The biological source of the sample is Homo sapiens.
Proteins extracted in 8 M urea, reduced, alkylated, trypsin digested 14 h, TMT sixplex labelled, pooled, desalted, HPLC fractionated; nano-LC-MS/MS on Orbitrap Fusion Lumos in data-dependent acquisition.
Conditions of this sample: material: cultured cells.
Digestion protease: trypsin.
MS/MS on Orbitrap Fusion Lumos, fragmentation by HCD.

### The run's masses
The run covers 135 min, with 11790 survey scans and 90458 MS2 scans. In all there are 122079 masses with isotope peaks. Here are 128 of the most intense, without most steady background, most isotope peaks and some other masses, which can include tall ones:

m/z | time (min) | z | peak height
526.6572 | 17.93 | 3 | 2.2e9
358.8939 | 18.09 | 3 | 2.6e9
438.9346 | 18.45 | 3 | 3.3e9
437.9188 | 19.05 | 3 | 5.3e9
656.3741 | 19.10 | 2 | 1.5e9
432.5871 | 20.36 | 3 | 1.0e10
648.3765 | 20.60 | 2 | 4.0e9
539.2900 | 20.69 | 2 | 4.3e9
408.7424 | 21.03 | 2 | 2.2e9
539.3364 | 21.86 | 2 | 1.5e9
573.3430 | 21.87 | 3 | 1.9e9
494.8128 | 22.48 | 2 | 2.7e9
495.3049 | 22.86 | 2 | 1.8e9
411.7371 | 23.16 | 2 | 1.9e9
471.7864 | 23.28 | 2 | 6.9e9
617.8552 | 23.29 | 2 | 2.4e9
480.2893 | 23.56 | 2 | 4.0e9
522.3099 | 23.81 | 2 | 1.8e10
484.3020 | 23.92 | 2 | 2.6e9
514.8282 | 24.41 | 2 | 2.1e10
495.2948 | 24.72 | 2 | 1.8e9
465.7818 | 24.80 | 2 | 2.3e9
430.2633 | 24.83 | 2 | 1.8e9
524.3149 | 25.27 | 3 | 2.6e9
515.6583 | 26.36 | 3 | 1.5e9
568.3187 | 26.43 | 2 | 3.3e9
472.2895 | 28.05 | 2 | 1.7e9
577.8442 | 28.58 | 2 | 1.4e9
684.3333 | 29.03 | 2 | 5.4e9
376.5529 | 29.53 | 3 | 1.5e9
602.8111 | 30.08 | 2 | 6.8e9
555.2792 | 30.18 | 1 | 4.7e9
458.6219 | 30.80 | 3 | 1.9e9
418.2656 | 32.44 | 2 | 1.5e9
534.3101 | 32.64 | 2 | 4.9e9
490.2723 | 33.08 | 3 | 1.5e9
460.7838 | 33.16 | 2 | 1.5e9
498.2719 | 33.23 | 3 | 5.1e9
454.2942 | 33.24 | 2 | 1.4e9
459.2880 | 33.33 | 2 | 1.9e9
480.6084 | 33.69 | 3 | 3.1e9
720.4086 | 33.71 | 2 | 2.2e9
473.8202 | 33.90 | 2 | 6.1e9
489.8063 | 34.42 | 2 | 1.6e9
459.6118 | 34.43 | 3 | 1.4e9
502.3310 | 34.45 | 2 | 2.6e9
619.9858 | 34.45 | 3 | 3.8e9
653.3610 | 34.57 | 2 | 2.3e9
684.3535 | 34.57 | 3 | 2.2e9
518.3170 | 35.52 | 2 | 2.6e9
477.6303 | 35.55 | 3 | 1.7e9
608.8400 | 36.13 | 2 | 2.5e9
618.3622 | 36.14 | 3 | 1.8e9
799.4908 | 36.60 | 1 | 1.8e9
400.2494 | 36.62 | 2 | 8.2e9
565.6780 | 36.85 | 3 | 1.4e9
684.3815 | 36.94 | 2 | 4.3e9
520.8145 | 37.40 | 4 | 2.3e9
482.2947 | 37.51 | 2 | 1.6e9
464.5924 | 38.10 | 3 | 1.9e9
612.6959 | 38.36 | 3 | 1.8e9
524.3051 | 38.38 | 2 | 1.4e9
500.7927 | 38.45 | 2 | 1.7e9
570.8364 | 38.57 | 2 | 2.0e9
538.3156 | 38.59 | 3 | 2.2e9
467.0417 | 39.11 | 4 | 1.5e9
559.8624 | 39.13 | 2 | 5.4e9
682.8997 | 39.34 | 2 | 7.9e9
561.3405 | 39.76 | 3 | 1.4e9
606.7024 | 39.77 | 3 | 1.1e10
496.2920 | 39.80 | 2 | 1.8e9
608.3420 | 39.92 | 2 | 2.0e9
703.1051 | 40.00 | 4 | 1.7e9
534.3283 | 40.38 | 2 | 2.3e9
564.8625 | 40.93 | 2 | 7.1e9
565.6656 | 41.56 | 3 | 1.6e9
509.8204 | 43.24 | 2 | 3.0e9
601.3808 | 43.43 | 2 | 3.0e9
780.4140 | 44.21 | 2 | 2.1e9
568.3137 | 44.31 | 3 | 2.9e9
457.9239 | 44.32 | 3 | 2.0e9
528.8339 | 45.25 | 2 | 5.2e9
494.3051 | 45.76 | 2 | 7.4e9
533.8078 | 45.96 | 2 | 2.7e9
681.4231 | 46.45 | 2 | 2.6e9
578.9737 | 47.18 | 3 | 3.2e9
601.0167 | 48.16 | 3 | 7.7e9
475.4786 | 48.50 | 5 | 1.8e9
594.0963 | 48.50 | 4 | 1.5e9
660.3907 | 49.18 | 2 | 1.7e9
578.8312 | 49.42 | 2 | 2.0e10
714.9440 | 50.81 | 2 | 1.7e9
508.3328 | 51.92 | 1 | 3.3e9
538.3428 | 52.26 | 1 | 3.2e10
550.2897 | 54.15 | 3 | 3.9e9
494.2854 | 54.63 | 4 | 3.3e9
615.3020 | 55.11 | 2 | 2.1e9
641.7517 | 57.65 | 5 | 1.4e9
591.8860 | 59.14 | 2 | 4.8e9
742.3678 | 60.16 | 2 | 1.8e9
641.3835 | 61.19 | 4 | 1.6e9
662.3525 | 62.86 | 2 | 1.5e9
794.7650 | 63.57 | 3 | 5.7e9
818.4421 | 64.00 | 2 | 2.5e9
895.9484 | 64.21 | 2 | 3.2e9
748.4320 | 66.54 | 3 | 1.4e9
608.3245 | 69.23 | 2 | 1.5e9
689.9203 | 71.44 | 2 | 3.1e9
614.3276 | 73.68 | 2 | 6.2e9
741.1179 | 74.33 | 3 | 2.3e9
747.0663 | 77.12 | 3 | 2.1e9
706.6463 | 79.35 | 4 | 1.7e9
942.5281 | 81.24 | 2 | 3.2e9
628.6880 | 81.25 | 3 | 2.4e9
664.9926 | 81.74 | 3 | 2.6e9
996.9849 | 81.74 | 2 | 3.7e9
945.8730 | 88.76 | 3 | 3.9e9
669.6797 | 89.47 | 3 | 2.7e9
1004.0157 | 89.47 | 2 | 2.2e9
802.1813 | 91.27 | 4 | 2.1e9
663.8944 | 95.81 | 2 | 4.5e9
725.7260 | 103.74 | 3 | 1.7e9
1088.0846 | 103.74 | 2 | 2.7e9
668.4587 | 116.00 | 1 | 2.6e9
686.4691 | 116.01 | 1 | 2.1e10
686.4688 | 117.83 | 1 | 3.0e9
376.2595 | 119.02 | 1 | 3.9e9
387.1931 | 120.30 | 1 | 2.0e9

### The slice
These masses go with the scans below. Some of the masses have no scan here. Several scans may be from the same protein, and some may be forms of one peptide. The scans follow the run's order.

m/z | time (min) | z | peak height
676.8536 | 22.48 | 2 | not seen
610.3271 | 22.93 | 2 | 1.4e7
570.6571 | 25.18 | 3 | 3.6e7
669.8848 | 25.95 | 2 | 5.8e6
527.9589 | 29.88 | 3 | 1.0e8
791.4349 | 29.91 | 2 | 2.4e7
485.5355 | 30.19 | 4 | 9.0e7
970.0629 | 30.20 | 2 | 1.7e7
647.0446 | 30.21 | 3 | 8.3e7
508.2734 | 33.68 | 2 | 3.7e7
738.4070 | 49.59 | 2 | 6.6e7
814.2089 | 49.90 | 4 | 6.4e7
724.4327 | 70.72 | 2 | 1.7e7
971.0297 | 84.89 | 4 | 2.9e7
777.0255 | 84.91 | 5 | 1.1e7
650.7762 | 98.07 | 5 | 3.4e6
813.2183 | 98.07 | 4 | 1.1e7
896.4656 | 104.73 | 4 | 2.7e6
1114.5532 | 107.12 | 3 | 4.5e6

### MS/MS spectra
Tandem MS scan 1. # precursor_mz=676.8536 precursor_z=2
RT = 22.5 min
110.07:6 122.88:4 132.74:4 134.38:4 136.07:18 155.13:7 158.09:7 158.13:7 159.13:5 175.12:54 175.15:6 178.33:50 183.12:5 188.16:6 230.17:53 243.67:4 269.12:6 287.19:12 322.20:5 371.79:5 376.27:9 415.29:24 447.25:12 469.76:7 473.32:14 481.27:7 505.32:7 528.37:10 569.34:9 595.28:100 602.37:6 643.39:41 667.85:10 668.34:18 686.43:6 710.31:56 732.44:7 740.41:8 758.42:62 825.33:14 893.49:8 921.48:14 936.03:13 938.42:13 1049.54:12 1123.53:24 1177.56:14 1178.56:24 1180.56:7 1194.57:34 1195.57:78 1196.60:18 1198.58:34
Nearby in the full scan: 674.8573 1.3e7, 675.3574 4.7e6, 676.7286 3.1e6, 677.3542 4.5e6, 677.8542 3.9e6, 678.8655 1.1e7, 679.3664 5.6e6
Best candidate: GK[+229.1629]LDDYQER
Estimated confidence: very high, 99%
Competing matches: none found
What each peak is:
136.07: immonium Y
158.09: y1-NH3
175.12: y1
230.17: cleaved tag
322.20: b4++
415.29: b2
528.37: b3
595.28: y4
643.39: b4
667.85: prec-H2O++
668.34: prec-NH3++
710.31: y5
740.41: b5-H2O
758.42: b5
825.33: y6
893.49: a6
921.48: b6
938.42: y7
1049.54: b7

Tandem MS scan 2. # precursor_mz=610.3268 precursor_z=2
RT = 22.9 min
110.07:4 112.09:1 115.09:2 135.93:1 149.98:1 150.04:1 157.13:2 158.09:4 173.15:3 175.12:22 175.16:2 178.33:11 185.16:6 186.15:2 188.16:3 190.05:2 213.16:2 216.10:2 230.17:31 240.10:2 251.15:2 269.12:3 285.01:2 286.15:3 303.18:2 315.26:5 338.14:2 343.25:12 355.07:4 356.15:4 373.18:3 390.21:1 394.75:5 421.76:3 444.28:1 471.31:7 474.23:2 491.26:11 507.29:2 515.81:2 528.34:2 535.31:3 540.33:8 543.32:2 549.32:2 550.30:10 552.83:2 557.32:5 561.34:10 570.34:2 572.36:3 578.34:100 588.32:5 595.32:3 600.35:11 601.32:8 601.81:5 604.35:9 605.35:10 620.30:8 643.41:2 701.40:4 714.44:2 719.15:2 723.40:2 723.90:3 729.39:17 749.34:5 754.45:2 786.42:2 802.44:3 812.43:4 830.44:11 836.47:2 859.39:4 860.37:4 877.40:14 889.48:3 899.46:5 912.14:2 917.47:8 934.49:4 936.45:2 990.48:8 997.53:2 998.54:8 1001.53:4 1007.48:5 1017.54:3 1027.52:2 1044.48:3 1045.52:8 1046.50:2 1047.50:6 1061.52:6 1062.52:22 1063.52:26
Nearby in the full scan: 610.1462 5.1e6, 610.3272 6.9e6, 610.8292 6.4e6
Best candidate: [+229.1629]-LQEETSQR
Estimated confidence: very high, 99%
Competing matches: none found
What each peak is:
112.09: immonium R-NH3
158.09: y1-NH3
175.12: y1
230.17: cleaved tag
286.15: y2-NH3
303.18: y2
315.26: a1
343.25: b1
373.18: y3-NH3
471.31: b2
474.23: y4-NH3
491.26: y4
572.36: a3
600.35: b3
601.32: prec-H2O++
601.81: prec-NH3++
620.30: y5
701.40: a4
729.39: b4
749.34: y6
802.44: a5
812.43: b5-H2O
830.44: b5
859.39: y7-H2O
860.37: y7-NH3
877.40: y7
889.48: a6
899.46: b6-H2O
917.47: b6
1027.52: b7-H2O

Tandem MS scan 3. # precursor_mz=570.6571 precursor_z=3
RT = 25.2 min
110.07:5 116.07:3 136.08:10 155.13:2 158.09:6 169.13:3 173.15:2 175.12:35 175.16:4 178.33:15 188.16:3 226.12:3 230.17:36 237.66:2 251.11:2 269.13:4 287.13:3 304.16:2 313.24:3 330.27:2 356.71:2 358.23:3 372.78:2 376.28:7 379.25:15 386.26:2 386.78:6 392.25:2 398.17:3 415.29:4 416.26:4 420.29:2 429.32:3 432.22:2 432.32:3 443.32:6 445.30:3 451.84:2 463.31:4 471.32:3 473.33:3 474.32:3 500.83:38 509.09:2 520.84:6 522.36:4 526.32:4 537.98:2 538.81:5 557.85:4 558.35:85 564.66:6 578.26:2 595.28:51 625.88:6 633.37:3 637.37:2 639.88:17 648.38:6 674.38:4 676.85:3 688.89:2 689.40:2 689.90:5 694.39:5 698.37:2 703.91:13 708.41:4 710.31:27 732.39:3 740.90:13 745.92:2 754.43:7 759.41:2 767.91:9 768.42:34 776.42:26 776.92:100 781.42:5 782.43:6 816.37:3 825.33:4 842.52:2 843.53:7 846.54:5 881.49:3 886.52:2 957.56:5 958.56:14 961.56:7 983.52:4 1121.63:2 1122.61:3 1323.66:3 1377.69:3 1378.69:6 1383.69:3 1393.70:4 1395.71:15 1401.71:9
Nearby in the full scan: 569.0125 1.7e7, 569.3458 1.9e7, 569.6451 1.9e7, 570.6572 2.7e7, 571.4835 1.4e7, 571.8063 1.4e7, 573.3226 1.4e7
Compared with scan 1, this peptide measures about 357.26 Da heavier. The peaks in common include scan 1's y1, y4, y5 and y6. Moved by the same mass, divided by the ion's charge: scan 1's b4++ to 500.83 (b5++ here).
Best candidate: [+229.1629]-KGK[+229.1629]LDDYQER
Estimated confidence: moderate, 65%
Competing matches: K[+229.1629]GK[+229.1629]LDDYQER (very low, 30%)
What each peak is, taking the likeliest candidate:
136.08: immonium Y
158.09: y1-NH3
175.12: y1
230.17: cleaved tag
287.13: y2-NH3
304.16: y2
330.27: a1
386.78: b3++
415.29: b2
432.22: y3
443.32: b4++
500.83: b5++
558.35: b6++
564.66: prec-H2O+++
578.26: y4-NH3
595.28: y4
639.88: b7++
676.85: y9++
703.91: b8++
710.31: y5
825.33: y6

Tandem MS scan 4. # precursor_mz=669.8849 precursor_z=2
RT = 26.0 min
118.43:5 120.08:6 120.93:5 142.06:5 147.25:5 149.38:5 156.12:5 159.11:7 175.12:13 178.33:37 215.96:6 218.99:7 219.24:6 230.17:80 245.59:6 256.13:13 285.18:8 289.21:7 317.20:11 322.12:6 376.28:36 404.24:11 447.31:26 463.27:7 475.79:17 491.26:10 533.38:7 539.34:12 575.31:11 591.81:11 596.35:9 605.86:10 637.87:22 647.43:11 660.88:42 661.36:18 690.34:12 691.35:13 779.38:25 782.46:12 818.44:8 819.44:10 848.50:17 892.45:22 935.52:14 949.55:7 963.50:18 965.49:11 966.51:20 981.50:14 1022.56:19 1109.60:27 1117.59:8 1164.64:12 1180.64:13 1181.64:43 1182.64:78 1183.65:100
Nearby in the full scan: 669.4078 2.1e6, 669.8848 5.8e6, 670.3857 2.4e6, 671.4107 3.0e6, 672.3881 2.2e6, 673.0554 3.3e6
Best candidate: [+229.1629]-SSSGGSSLAK[+229.1629]
Estimated confidence: very high, 99%
Competing matches: none found
What each peak is:
230.17: cleaved tag
289.21: a1
317.20: b1
376.28: y1
404.24: b2
447.31: y2
463.27: a3
491.26: b3
647.43: y4
660.88: prec-H2O++
661.36: prec-NH3++
779.38: b7
848.50: y7
892.45: b8
963.50: b9
1022.56: y9

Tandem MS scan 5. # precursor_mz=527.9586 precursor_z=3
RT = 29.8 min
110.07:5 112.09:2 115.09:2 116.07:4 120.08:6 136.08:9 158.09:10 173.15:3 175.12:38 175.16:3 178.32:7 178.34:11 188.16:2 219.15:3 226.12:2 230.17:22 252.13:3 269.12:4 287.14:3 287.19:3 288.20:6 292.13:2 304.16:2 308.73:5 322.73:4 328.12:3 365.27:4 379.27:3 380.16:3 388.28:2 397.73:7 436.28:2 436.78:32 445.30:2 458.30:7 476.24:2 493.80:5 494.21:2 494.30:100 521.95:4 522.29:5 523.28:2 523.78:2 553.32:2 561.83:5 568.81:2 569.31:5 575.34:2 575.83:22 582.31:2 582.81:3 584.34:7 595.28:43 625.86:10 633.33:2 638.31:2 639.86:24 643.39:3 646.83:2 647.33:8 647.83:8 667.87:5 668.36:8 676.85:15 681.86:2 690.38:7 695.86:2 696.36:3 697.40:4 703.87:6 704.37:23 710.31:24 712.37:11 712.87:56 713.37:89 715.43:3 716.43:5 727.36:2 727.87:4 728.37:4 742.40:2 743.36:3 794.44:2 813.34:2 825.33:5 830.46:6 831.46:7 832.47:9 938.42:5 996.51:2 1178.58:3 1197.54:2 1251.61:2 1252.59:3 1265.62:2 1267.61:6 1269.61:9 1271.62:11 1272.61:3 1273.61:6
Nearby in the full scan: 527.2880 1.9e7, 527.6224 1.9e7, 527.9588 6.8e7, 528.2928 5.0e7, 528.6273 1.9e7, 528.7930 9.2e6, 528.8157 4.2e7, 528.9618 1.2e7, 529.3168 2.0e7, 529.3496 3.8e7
Compared with scan 1, the neutral mass is about 229.16 Da heavier. The peaks in common include that scan's y1, y4, y5, y6 and y7. Moved by the same mass, divided by the ion's charge: scan 1's b4++ to 436.78.
Best candidate: [+229.1629]-GK[+229.1629]LDDYQER
Estimated confidence: very high, 99%
Competing matches: none found
What each peak is:
112.09: immonium R-NH3
136.08: immonium Y
158.09: y1-NH3
175.12: y1
230.17: cleaved tag
287.14: y2-NH3
287.19: b1
292.13: YQ internal
304.16: y2
322.73: b2++
379.27: b3++
436.78: b4++
494.30: b5++
521.95: prec-H2O+++
522.29: prec-NH3+++
575.83: b6++
595.28: y4
639.86: b7++
695.86: b8-NH3++
696.36: b8-NH3++ 13C
710.31: y5
825.33: y6
938.42: y7

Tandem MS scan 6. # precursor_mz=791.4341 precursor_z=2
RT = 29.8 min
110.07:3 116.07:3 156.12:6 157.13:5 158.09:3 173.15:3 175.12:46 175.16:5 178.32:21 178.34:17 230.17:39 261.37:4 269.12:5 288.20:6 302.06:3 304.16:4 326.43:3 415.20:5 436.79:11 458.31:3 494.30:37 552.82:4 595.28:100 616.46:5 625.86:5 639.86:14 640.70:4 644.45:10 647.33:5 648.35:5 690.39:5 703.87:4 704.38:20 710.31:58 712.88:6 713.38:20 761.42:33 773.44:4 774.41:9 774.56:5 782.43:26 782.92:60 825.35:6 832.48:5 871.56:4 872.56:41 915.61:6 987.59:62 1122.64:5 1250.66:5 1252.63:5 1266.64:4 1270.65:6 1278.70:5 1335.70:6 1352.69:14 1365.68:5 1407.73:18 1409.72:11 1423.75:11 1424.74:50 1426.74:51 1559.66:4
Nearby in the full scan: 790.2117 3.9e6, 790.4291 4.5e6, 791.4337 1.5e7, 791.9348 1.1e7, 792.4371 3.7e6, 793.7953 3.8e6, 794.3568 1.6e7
The same neutral mass as scan 5, at another charge and at about the same time. Recurring here: scan 5's b4++, b5++, b7++, y1, y2, y4, y5 and y6.
Best candidate: [+229.1629]-GK[+229.1629]LDDYQER
Estimated confidence: very high, 99%
Competing matches: none found
What each peak is:
158.09: y1-NH3
175.12: y1
230.17: cleaved tag
304.16: y2
436.79: b4++
494.30: b5++
595.28: y4
616.46: a2
639.86: b7++
644.45: b2
648.35: y8++
704.38: b8++
710.31: y5
782.43: prec-H2O++
782.92: prec-NH3++
825.35: y6
872.56: b4
987.59: b5
1278.70: b7

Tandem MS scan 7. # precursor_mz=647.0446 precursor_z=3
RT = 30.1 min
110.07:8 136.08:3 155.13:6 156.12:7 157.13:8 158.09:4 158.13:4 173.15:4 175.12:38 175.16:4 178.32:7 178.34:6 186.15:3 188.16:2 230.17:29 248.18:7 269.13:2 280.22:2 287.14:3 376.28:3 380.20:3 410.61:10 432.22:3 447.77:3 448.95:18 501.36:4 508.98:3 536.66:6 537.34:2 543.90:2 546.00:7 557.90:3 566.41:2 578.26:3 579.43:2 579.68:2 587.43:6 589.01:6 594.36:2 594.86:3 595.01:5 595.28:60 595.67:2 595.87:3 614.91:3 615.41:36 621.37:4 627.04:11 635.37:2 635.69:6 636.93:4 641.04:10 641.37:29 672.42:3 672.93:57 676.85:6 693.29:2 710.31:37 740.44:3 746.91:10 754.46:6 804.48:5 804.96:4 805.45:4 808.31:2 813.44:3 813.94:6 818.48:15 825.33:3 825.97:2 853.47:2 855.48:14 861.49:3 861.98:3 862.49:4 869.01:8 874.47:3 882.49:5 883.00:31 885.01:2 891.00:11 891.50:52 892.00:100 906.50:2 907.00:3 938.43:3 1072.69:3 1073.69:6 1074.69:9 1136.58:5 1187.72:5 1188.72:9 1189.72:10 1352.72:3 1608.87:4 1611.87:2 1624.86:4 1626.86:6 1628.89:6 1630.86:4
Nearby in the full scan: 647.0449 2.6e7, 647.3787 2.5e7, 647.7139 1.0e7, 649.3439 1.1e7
Against scan 5, the neutral mass is about 357.26 Da heavier. Shared peaks include scan 5's y1, y4, y5, y6 and y7. Moved by the same mass, divided by the ion's charge: scan 5's b2++ to 501.36 (b3++ here), b3++ to 557.90 (b4++ here), b4++ to 615.41 (b5++ here), b5++ to 672.93 (b6++ here), b6++ to 754.46 (b7++ here).
Best candidate: [+229.1629]-K[+229.1629]GK[+229.1629]LDDYQER
Estimated confidence: very high, 99%
Competing matches: none found
What each peak is:
136.08: immonium Y
158.09: y1-NH3
175.12: y1
230.17: cleaved tag
287.14: y2-NH3
432.22: y3
501.36: b3++
557.90: b4++
578.26: y4-NH3
587.43: b1
595.28: y4
615.41: b5++
641.04: prec-H2O+++
641.37: prec-NH3+++
672.93: b6++
676.85: y9++
693.29: y5-NH3
710.31: y5
754.46: b7++
808.31: y6-NH3
818.48: b8++
825.33: y6
883.00: b9++
938.43: y7

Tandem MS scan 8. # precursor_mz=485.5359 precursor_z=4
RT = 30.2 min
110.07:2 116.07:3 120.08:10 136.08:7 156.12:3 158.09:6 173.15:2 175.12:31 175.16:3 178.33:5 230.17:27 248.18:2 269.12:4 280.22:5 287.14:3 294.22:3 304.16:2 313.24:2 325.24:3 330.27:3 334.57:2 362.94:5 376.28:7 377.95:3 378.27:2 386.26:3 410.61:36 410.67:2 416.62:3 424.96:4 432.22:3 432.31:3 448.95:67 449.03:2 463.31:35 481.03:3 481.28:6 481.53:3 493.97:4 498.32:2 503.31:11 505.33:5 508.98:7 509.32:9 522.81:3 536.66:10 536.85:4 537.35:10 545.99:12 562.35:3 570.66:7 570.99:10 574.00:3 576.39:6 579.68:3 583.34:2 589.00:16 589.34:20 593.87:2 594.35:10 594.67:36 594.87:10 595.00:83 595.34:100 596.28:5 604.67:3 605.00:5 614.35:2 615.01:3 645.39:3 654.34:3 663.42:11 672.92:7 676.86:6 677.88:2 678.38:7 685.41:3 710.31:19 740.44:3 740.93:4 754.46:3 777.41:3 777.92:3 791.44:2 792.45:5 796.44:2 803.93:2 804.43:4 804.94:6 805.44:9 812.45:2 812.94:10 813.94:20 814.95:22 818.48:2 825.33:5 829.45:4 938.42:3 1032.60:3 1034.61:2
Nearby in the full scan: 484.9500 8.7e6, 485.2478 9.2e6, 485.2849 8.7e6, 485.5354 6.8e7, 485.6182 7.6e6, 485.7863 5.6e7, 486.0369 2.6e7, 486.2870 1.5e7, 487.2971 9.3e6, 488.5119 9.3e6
Same neutral mass as scan 7, in a different charge state and at about the same time. Shared peaks include scan 7's b7++, b8++, y1, y3, y5, y6, y7 and y9++.
Best candidate: [+229.1629]-K[+229.1629]GK[+229.1629]LDDYQER
Estimated confidence: very high, 99%
Competing matches: none found
What each peak is:
136.08: immonium Y
158.09: y1-NH3
175.12: y1
230.17: cleaved tag
287.14: y2-NH3
294.22: b1++
304.16: y2
334.57: b3+++
410.61: b5+++
432.22: y3
448.95: b6+++
481.03: prec-H2O++++
481.28: prec-NH3++++
481.53: prec-NH3++++ 13C
503.31: b7+++
545.99: b8+++
589.00: b9+++
589.34: b9+++ 13C
672.92: b6++
676.86: y9++
710.31: y5
754.46: b7++
818.48: b8++
825.33: y6
938.42: y7

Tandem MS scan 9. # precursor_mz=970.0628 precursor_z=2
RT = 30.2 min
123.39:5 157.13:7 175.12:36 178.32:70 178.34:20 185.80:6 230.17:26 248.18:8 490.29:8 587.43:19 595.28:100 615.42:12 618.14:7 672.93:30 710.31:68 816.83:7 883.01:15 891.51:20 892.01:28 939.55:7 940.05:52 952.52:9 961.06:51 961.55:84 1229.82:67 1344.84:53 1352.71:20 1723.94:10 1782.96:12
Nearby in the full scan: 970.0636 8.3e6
The same neutral mass as scan 7, in a different charge state and at about the same time. Shared peaks include scan 7's b1, b5++, b6++, b9++, y1, y4 and y5.
Best candidate: [+229.1629]-K[+229.1629]GK[+229.1629]LDDYQER
Estimated confidence: high, 90%
Competing matches: none found
What each peak is:
175.12: y1
230.17: cleaved tag
587.43: b1
595.28: y4
615.42: b5++
672.93: b6++
710.31: y5
883.01: b9++
961.06: prec-H2O++
961.55: prec-NH3++
1229.82: b5
1344.84: b6
1352.71: y9

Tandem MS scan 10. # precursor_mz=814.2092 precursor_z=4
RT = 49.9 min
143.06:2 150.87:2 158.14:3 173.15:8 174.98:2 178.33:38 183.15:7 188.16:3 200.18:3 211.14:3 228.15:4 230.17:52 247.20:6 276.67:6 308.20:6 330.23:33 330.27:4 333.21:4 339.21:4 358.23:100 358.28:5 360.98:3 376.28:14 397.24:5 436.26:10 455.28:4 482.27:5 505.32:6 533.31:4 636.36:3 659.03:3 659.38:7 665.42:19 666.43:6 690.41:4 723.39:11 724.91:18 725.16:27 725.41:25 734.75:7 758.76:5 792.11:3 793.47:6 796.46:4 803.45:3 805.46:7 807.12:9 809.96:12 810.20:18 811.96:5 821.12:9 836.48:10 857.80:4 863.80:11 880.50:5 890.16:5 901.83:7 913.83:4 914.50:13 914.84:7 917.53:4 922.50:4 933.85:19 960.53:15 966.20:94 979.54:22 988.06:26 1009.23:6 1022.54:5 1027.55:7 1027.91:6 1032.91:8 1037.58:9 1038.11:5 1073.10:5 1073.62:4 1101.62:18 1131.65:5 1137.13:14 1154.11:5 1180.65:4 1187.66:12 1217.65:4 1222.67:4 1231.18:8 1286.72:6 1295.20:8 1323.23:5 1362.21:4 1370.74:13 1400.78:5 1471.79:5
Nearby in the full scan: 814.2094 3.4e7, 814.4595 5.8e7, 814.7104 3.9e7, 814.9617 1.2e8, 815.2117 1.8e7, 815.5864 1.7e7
Best candidate: [+229.1629]-QPPIQSTAGAVPVRNEK[+229.1629]GEISMEK[+229.1629]
Estimated confidence: very high, 99%
Competing matches: none found
What each peak is:
183.15: PI-CO internal
211.14: PI internal
230.17: cleaved tag
308.20: PPI internal
330.23: a1
358.23: b1
376.28: y1
436.26: PPIQ internal
455.28: b2
505.32: y2
636.36: y3
659.03: y13+++
659.38: y13+++ 13C
665.42: b4
690.41: y8++
723.39: y4
734.75: y16+++
792.11: y18+++
793.47: b5
803.45: y10-NH3++
809.96: prec-NH3++++
810.20: prec-NH3++++ 13C
811.96: y10++
821.12: y19+++
836.48: y5
863.80: y20+++
880.50: b6
933.85: y22+++
966.20: y23+++
979.54: y13-NH3++
988.06: y13++
1022.54: y7
1037.58: y14++
1073.10: y15++
1101.62: y16++
1137.13: y17++
1180.65: b10
1187.66: y18++
1222.67: y19-NH3++
1231.18: y19++
1286.72: y20-NH3++
1295.20: y20++

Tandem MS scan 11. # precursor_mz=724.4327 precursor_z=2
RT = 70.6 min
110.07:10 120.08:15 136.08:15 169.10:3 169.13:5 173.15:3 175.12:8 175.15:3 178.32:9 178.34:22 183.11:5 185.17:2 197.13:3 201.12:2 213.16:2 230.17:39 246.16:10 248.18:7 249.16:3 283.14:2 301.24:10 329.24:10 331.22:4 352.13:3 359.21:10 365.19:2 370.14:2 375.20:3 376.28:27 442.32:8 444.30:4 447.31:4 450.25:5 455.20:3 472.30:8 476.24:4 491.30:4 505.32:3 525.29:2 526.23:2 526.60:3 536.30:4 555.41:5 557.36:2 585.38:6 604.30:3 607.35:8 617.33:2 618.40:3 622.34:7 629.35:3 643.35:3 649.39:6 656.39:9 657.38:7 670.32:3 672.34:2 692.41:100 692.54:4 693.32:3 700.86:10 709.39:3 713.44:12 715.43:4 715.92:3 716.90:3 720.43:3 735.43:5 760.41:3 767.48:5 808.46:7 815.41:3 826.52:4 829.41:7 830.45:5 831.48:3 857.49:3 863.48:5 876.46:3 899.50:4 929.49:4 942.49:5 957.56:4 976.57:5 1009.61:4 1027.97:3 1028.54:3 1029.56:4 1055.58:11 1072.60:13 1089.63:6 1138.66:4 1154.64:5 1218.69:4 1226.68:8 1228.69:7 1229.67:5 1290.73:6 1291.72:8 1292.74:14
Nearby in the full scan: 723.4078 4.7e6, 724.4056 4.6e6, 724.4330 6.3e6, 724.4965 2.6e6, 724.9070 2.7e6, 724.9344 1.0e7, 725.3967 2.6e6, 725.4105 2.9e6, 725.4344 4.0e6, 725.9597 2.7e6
Best candidate: [+229.1629]-EILQIMN[+0.9840]K[+229.1629]
Estimated confidence: very high, 99%
Competing matches: none found
What each peak is:
230.17: cleaved tag
331.22: a1
359.21: b1
376.28: y1
444.30: a2
472.30: b2
491.30: y2
585.38: b3
622.34: y3
713.44: b4
715.43: prec-H2O++
715.92: prec-NH3++
735.43: y4
826.52: b5
863.48: y5
957.56: b6
976.57: y6
1055.58: b7-NH3
1072.60: b7
1089.63: y7

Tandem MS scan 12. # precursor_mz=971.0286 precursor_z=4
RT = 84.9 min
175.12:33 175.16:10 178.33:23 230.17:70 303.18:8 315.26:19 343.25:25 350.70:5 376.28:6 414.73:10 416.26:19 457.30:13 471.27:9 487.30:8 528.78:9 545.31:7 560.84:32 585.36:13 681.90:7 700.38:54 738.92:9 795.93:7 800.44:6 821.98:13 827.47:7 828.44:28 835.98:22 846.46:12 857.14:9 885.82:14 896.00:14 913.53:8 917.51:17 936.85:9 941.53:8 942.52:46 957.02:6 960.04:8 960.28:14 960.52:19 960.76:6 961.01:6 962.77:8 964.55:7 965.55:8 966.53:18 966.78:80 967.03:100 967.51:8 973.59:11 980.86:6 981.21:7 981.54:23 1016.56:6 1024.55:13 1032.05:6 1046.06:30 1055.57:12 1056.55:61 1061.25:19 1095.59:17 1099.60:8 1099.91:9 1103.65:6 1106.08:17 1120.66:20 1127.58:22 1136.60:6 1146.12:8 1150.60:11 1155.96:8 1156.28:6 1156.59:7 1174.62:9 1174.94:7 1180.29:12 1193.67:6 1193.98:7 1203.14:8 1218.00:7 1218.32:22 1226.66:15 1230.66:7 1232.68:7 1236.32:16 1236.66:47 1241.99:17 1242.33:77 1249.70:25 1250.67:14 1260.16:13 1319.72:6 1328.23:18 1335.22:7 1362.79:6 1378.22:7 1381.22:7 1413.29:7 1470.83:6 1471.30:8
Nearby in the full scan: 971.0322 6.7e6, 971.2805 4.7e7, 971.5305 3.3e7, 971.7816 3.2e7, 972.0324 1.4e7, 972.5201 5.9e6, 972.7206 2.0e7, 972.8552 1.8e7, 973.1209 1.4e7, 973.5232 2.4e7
Best candidate: [+229.1629]-LNQDQLDAVSK[+229.1629]YQEVTNNLEFAK[+229.1629]ELQR
Estimated confidence: very high, 99%
Competing matches: none found
What each peak is:
175.12: y1
230.17: cleaved tag
303.18: y2
315.26: a1
343.25: b1
416.26: y3
457.30: b2
487.30: y6++
545.31: y4
560.84: y7++
585.36: b3
681.90: y9++
700.38: b4
738.92: y10++
795.93: y11++
800.44: a5
827.47: b11-NH3++
828.44: b5
835.98: b11++
846.46: y12++
885.82: y18+++
896.00: y13++
913.53: a6
917.51: b12++
941.53: b6
942.52: y20+++
960.52: y14++
966.53: prec-H2O++++
966.78: prec-NH3++++
967.03: prec-NH3++++ 13C
973.59: y6
980.86: y21+++
981.54: b13++
1024.55: y15++
1046.06: b14++
1056.55: b7
1061.25: y23+++
1095.59: b15++
1099.60: y24+++
1103.65: y7-NH3
1106.08: y16++
1120.66: y7
1127.58: b8
1146.12: b16++
1155.96: b24+++
1180.29: y26+++
1203.14: b17++
1226.66: b9
1232.68: y8-NH3
1236.32: b26+++
1236.66: b26+++ 13C
1249.70: y8
1260.16: b18++
1319.72: y18-NH3++
1328.23: y18++
1362.79: y9
1381.22: b20++
1413.29: y20++

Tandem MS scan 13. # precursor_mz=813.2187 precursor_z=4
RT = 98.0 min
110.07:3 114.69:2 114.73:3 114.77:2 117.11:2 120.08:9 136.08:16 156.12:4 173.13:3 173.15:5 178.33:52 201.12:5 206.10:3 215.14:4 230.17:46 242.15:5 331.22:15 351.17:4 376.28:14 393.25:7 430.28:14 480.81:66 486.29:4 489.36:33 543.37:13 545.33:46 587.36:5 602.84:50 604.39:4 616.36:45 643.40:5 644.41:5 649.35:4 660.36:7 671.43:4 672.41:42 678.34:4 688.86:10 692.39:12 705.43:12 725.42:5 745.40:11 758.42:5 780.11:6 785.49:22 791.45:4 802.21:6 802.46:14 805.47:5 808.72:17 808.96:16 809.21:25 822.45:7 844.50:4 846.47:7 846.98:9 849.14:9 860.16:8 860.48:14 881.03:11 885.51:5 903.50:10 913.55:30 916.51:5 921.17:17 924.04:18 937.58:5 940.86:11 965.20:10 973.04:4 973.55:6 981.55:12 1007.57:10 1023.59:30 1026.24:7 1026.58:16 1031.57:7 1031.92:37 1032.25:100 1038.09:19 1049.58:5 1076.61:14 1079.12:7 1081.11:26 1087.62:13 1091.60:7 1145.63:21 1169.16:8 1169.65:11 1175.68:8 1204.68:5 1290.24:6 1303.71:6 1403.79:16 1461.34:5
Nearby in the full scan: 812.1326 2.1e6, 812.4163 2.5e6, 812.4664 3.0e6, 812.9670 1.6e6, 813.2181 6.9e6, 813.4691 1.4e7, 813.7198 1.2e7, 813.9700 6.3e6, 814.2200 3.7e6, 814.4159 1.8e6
Best candidate: [+229.1629]-TVLELQYVLDK[+229.1629]LGDDEVRTDLK[+229.1629]
Estimated confidence: very high, 99%
Competing matches: none found
What each peak is:
136.08: immonium Y
230.17: cleaved tag
242.15: LQ internal
331.22: b1
376.28: y1
430.28: b2
480.81: y6++
489.36: y2
543.37: b3
545.33: y7++
587.36: y3-NH3
602.84: y8++
604.39: y3
616.36: y12+++
643.40: DK[+229.1629]LG internal
644.41: a4
660.36: y9++
672.41: b4
688.86: y10++
692.39: y14+++
705.43: y4
725.42: y15+++
745.40: y11++
785.49: b5
808.72: prec-H2O++++
808.96: prec-NH3++++
809.21: prec-NH3++++ 13C
822.45: y17+++
844.50: y5-NH3
849.14: b18+++
860.16: y18+++
881.03: b11++
913.55: b6
921.17: b20+++
924.04: y12++
937.58: b12++
940.86: y20+++
973.04: y13-NH3++
981.55: y13++
1023.59: b14++
1038.09: y14++
1076.61: b7
1079.12: y15-NH3++
1081.11: b15++
1087.62: y15++
1145.63: b16++
1169.16: y16++
1175.68: b8
1204.68: y8
1403.79: b10

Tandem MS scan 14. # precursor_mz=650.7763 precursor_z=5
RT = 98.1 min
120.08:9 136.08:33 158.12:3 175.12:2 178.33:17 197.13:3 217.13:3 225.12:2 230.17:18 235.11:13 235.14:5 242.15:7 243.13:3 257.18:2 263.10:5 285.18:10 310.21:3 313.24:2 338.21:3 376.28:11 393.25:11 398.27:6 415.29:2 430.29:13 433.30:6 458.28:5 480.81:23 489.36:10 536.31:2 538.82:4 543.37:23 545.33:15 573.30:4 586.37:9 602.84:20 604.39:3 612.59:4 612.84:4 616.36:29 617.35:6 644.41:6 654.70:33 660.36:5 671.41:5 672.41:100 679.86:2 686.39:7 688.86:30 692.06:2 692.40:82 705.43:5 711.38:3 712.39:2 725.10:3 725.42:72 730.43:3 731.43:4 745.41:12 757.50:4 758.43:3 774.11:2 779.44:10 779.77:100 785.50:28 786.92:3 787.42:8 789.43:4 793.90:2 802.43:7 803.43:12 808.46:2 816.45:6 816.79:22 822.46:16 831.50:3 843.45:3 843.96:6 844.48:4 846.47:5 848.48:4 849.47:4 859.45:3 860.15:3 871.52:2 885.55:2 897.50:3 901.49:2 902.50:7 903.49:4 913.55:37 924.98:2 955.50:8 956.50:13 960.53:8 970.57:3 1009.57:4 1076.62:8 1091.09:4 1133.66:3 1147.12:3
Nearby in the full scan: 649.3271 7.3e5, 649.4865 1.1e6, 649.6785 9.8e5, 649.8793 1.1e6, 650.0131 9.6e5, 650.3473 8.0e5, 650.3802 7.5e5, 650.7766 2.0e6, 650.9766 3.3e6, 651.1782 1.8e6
The same neutral mass as scan 13, at another charge and at about the same time. The peaks in common include scan 13's y8++, y9++, y10++, y11++, y12+++, y14+++, y15+++ and y17+++.
Best candidate: [+229.1629]-TVLELQYVLDK[+229.1629]LGDDEVRTDLK[+229.1629]
Estimated confidence: very high, 99%
Competing matches: none found
What each peak is:
136.08: immonium Y
225.12: LE-H2O internal
230.17: cleaved tag
242.15: LQ internal
243.13: LE internal
376.28: y1
430.29: b2
480.81: y6++
489.36: y2
543.37: b3
545.33: y7++
586.37: y3-H2O
602.84: y8++
604.39: y3
616.36: y12+++
644.41: a4
654.70: y13+++
660.36: y9++
672.41: b4
679.86: y10-H2O++
688.86: y10++
692.40: y14+++
705.43: y4
725.42: y15+++
745.41: y11++
757.50: a5
779.77: y16+++
785.50: b5
822.46: y17+++
913.55: b6
1076.62: b7

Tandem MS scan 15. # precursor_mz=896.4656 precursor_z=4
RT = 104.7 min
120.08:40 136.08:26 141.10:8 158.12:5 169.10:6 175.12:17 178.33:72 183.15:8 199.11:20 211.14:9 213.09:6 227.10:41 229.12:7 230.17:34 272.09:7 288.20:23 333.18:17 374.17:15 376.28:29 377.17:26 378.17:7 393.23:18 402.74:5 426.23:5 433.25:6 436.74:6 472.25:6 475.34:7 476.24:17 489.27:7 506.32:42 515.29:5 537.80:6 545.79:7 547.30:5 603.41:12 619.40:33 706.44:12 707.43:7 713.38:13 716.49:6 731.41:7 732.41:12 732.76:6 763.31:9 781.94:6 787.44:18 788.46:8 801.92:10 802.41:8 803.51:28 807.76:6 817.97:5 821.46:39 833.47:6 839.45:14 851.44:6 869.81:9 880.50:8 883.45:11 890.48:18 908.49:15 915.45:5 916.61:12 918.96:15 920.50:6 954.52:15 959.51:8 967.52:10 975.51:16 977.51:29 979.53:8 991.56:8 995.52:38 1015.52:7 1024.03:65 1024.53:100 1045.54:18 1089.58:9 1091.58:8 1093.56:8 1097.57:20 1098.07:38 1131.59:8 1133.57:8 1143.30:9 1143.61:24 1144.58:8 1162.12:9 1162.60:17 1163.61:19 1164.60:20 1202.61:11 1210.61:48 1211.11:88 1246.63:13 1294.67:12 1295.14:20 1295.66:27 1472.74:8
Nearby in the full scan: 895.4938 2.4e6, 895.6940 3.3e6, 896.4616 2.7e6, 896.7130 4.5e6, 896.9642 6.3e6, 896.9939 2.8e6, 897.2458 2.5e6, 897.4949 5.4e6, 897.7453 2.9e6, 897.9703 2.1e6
Best candidate: [+229.1629]-YILSDSSPAPEFPLAYLTSENRDIWAELR
Estimated confidence: very high, 99%
Competing matches: none found
What each peak is:
120.08: immonium F
136.08: immonium Y
175.12: y1
230.17: cleaved tag
288.20: y2
374.17: PEF internal
393.23: b1
506.32: b2
619.40: b3
706.44: b4
787.44: y6
801.92: y13++
821.46: b5
880.50: a6
883.45: y14++
890.48: b6-H2O
908.49: b6
918.96: y15++
967.52: a7
975.51: y16++
977.51: b7-H2O
995.52: b7
1015.52: y17-NH3++
1024.03: y17++
1024.53: y17++ 13C
1097.57: y18++
1098.07: y18++ 13C
1163.61: b9
1210.61: y20++
1211.11: y20++ 13C
1294.67: y22++

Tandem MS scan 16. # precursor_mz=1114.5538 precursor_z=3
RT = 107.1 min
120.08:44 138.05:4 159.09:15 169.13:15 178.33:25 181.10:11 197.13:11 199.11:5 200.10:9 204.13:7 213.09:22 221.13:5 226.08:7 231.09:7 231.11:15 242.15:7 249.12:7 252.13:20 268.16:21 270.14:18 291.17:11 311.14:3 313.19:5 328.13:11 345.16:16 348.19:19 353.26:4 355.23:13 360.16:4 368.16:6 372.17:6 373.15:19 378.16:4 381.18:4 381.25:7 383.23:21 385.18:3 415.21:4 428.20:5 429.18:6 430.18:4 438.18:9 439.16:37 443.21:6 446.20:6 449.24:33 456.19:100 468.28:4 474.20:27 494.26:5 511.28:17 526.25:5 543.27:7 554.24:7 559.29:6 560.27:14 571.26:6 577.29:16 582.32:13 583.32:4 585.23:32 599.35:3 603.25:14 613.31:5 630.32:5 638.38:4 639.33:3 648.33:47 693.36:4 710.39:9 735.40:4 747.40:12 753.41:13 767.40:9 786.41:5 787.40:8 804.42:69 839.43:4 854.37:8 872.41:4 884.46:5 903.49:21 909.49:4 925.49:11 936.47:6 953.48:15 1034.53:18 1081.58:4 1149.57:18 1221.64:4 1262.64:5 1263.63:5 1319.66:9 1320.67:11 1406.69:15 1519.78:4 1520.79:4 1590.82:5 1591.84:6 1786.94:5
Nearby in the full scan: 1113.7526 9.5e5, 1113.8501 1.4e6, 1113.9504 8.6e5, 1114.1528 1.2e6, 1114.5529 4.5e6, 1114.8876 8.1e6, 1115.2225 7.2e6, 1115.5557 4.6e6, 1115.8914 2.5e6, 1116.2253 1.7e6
Best candidate: [+229.1629]-VAQRWMEFMVQIGC[+57.0215]ASVSRSSAHMVSR via the M+2 peak
Estimated confidence: low, 40%
Competing matches: something else (low, 60%)
What each peak is:
120.08: immonium F
159.09: immonium W
559.29: y10++
630.32: b8-H2O++
639.33: b8++
787.40: y7
903.49: b13++
1320.67: b21++
1406.69: y24++

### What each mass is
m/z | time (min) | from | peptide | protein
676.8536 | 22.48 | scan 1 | GK[+229.1629]LDDYQER | CAPRIN1
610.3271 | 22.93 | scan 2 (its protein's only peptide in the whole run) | [+229.1629]-LQEETSQR | PHLDB2 (rests on one peptide)
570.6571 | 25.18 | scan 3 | [+229.1629]-KGK[+229.1629]LDDYQER (site uncertain) | CAPRIN1
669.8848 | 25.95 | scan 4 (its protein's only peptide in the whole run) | [+229.1629]-SSSGGSSLAK[+229.1629] | RECQL5 (rests on one peptide)
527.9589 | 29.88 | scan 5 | [+229.1629]-GK[+229.1629]LDDYQER | CAPRIN1
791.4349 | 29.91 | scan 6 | [+229.1629]-GK[+229.1629]LDDYQER | CAPRIN1
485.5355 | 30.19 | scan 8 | [+229.1629]-K[+229.1629]GK[+229.1629]LDDYQER | CAPRIN1
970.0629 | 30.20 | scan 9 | [+229.1629]-K[+229.1629]GK[+229.1629]LDDYQER | CAPRIN1
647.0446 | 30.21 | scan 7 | [+229.1629]-K[+229.1629]GK[+229.1629]LDDYQER | CAPRIN1
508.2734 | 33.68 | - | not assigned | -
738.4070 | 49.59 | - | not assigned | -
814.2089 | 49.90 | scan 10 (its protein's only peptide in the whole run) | [+229.1629]-QPPIQSTAGAVPVRNEK[+229.1629]GEISMEK[+229.1629] | MFAP1 (rests on one peptide)
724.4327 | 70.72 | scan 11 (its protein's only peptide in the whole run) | [+229.1629]-EILQIMN[+0.9840]K[+229.1629] | PNPT1 (rests on one peptide)
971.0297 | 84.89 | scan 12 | [+229.1629]-LNQDQLDAVSK[+229.1629]YQEVTNNLEFAK[+229.1629]ELQR | CAPRIN1
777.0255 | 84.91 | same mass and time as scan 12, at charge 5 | [+229.1629]-LNQDQLDAVSK[+229.1629]YQEVTNNLEFAK[+229.1629]ELQR | CAPRIN1
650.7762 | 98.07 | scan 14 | [+229.1629]-TVLELQYVLDK[+229.1629]LGDDEVRTDLK[+229.1629] | CAPRIN1
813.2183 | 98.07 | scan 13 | [+229.1629]-TVLELQYVLDK[+229.1629]LGDDEVRTDLK[+229.1629] | CAPRIN1
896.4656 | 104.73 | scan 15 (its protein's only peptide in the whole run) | [+229.1629]-YILSDSSPAPEFPLAYLTSENRDIWAELR | CPT2 (rests on one peptide)
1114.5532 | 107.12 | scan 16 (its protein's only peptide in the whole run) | [+229.1629]-VAQRWMEFMVQIGC[+57.0215]ASVSRSSAHMVSR via the M+2 peak (only a guess) | SZT2, if the peptide is right (rests on one peptide)

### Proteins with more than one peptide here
- Scans 1, 3, 5, 6, 7, 8, 9, 12, 13 and 14: 4 peptides of Caprin-1 (CAPRIN1, Q14444). These scans cover residues 72-81, 88-114 and 148-169 of its 709 residues.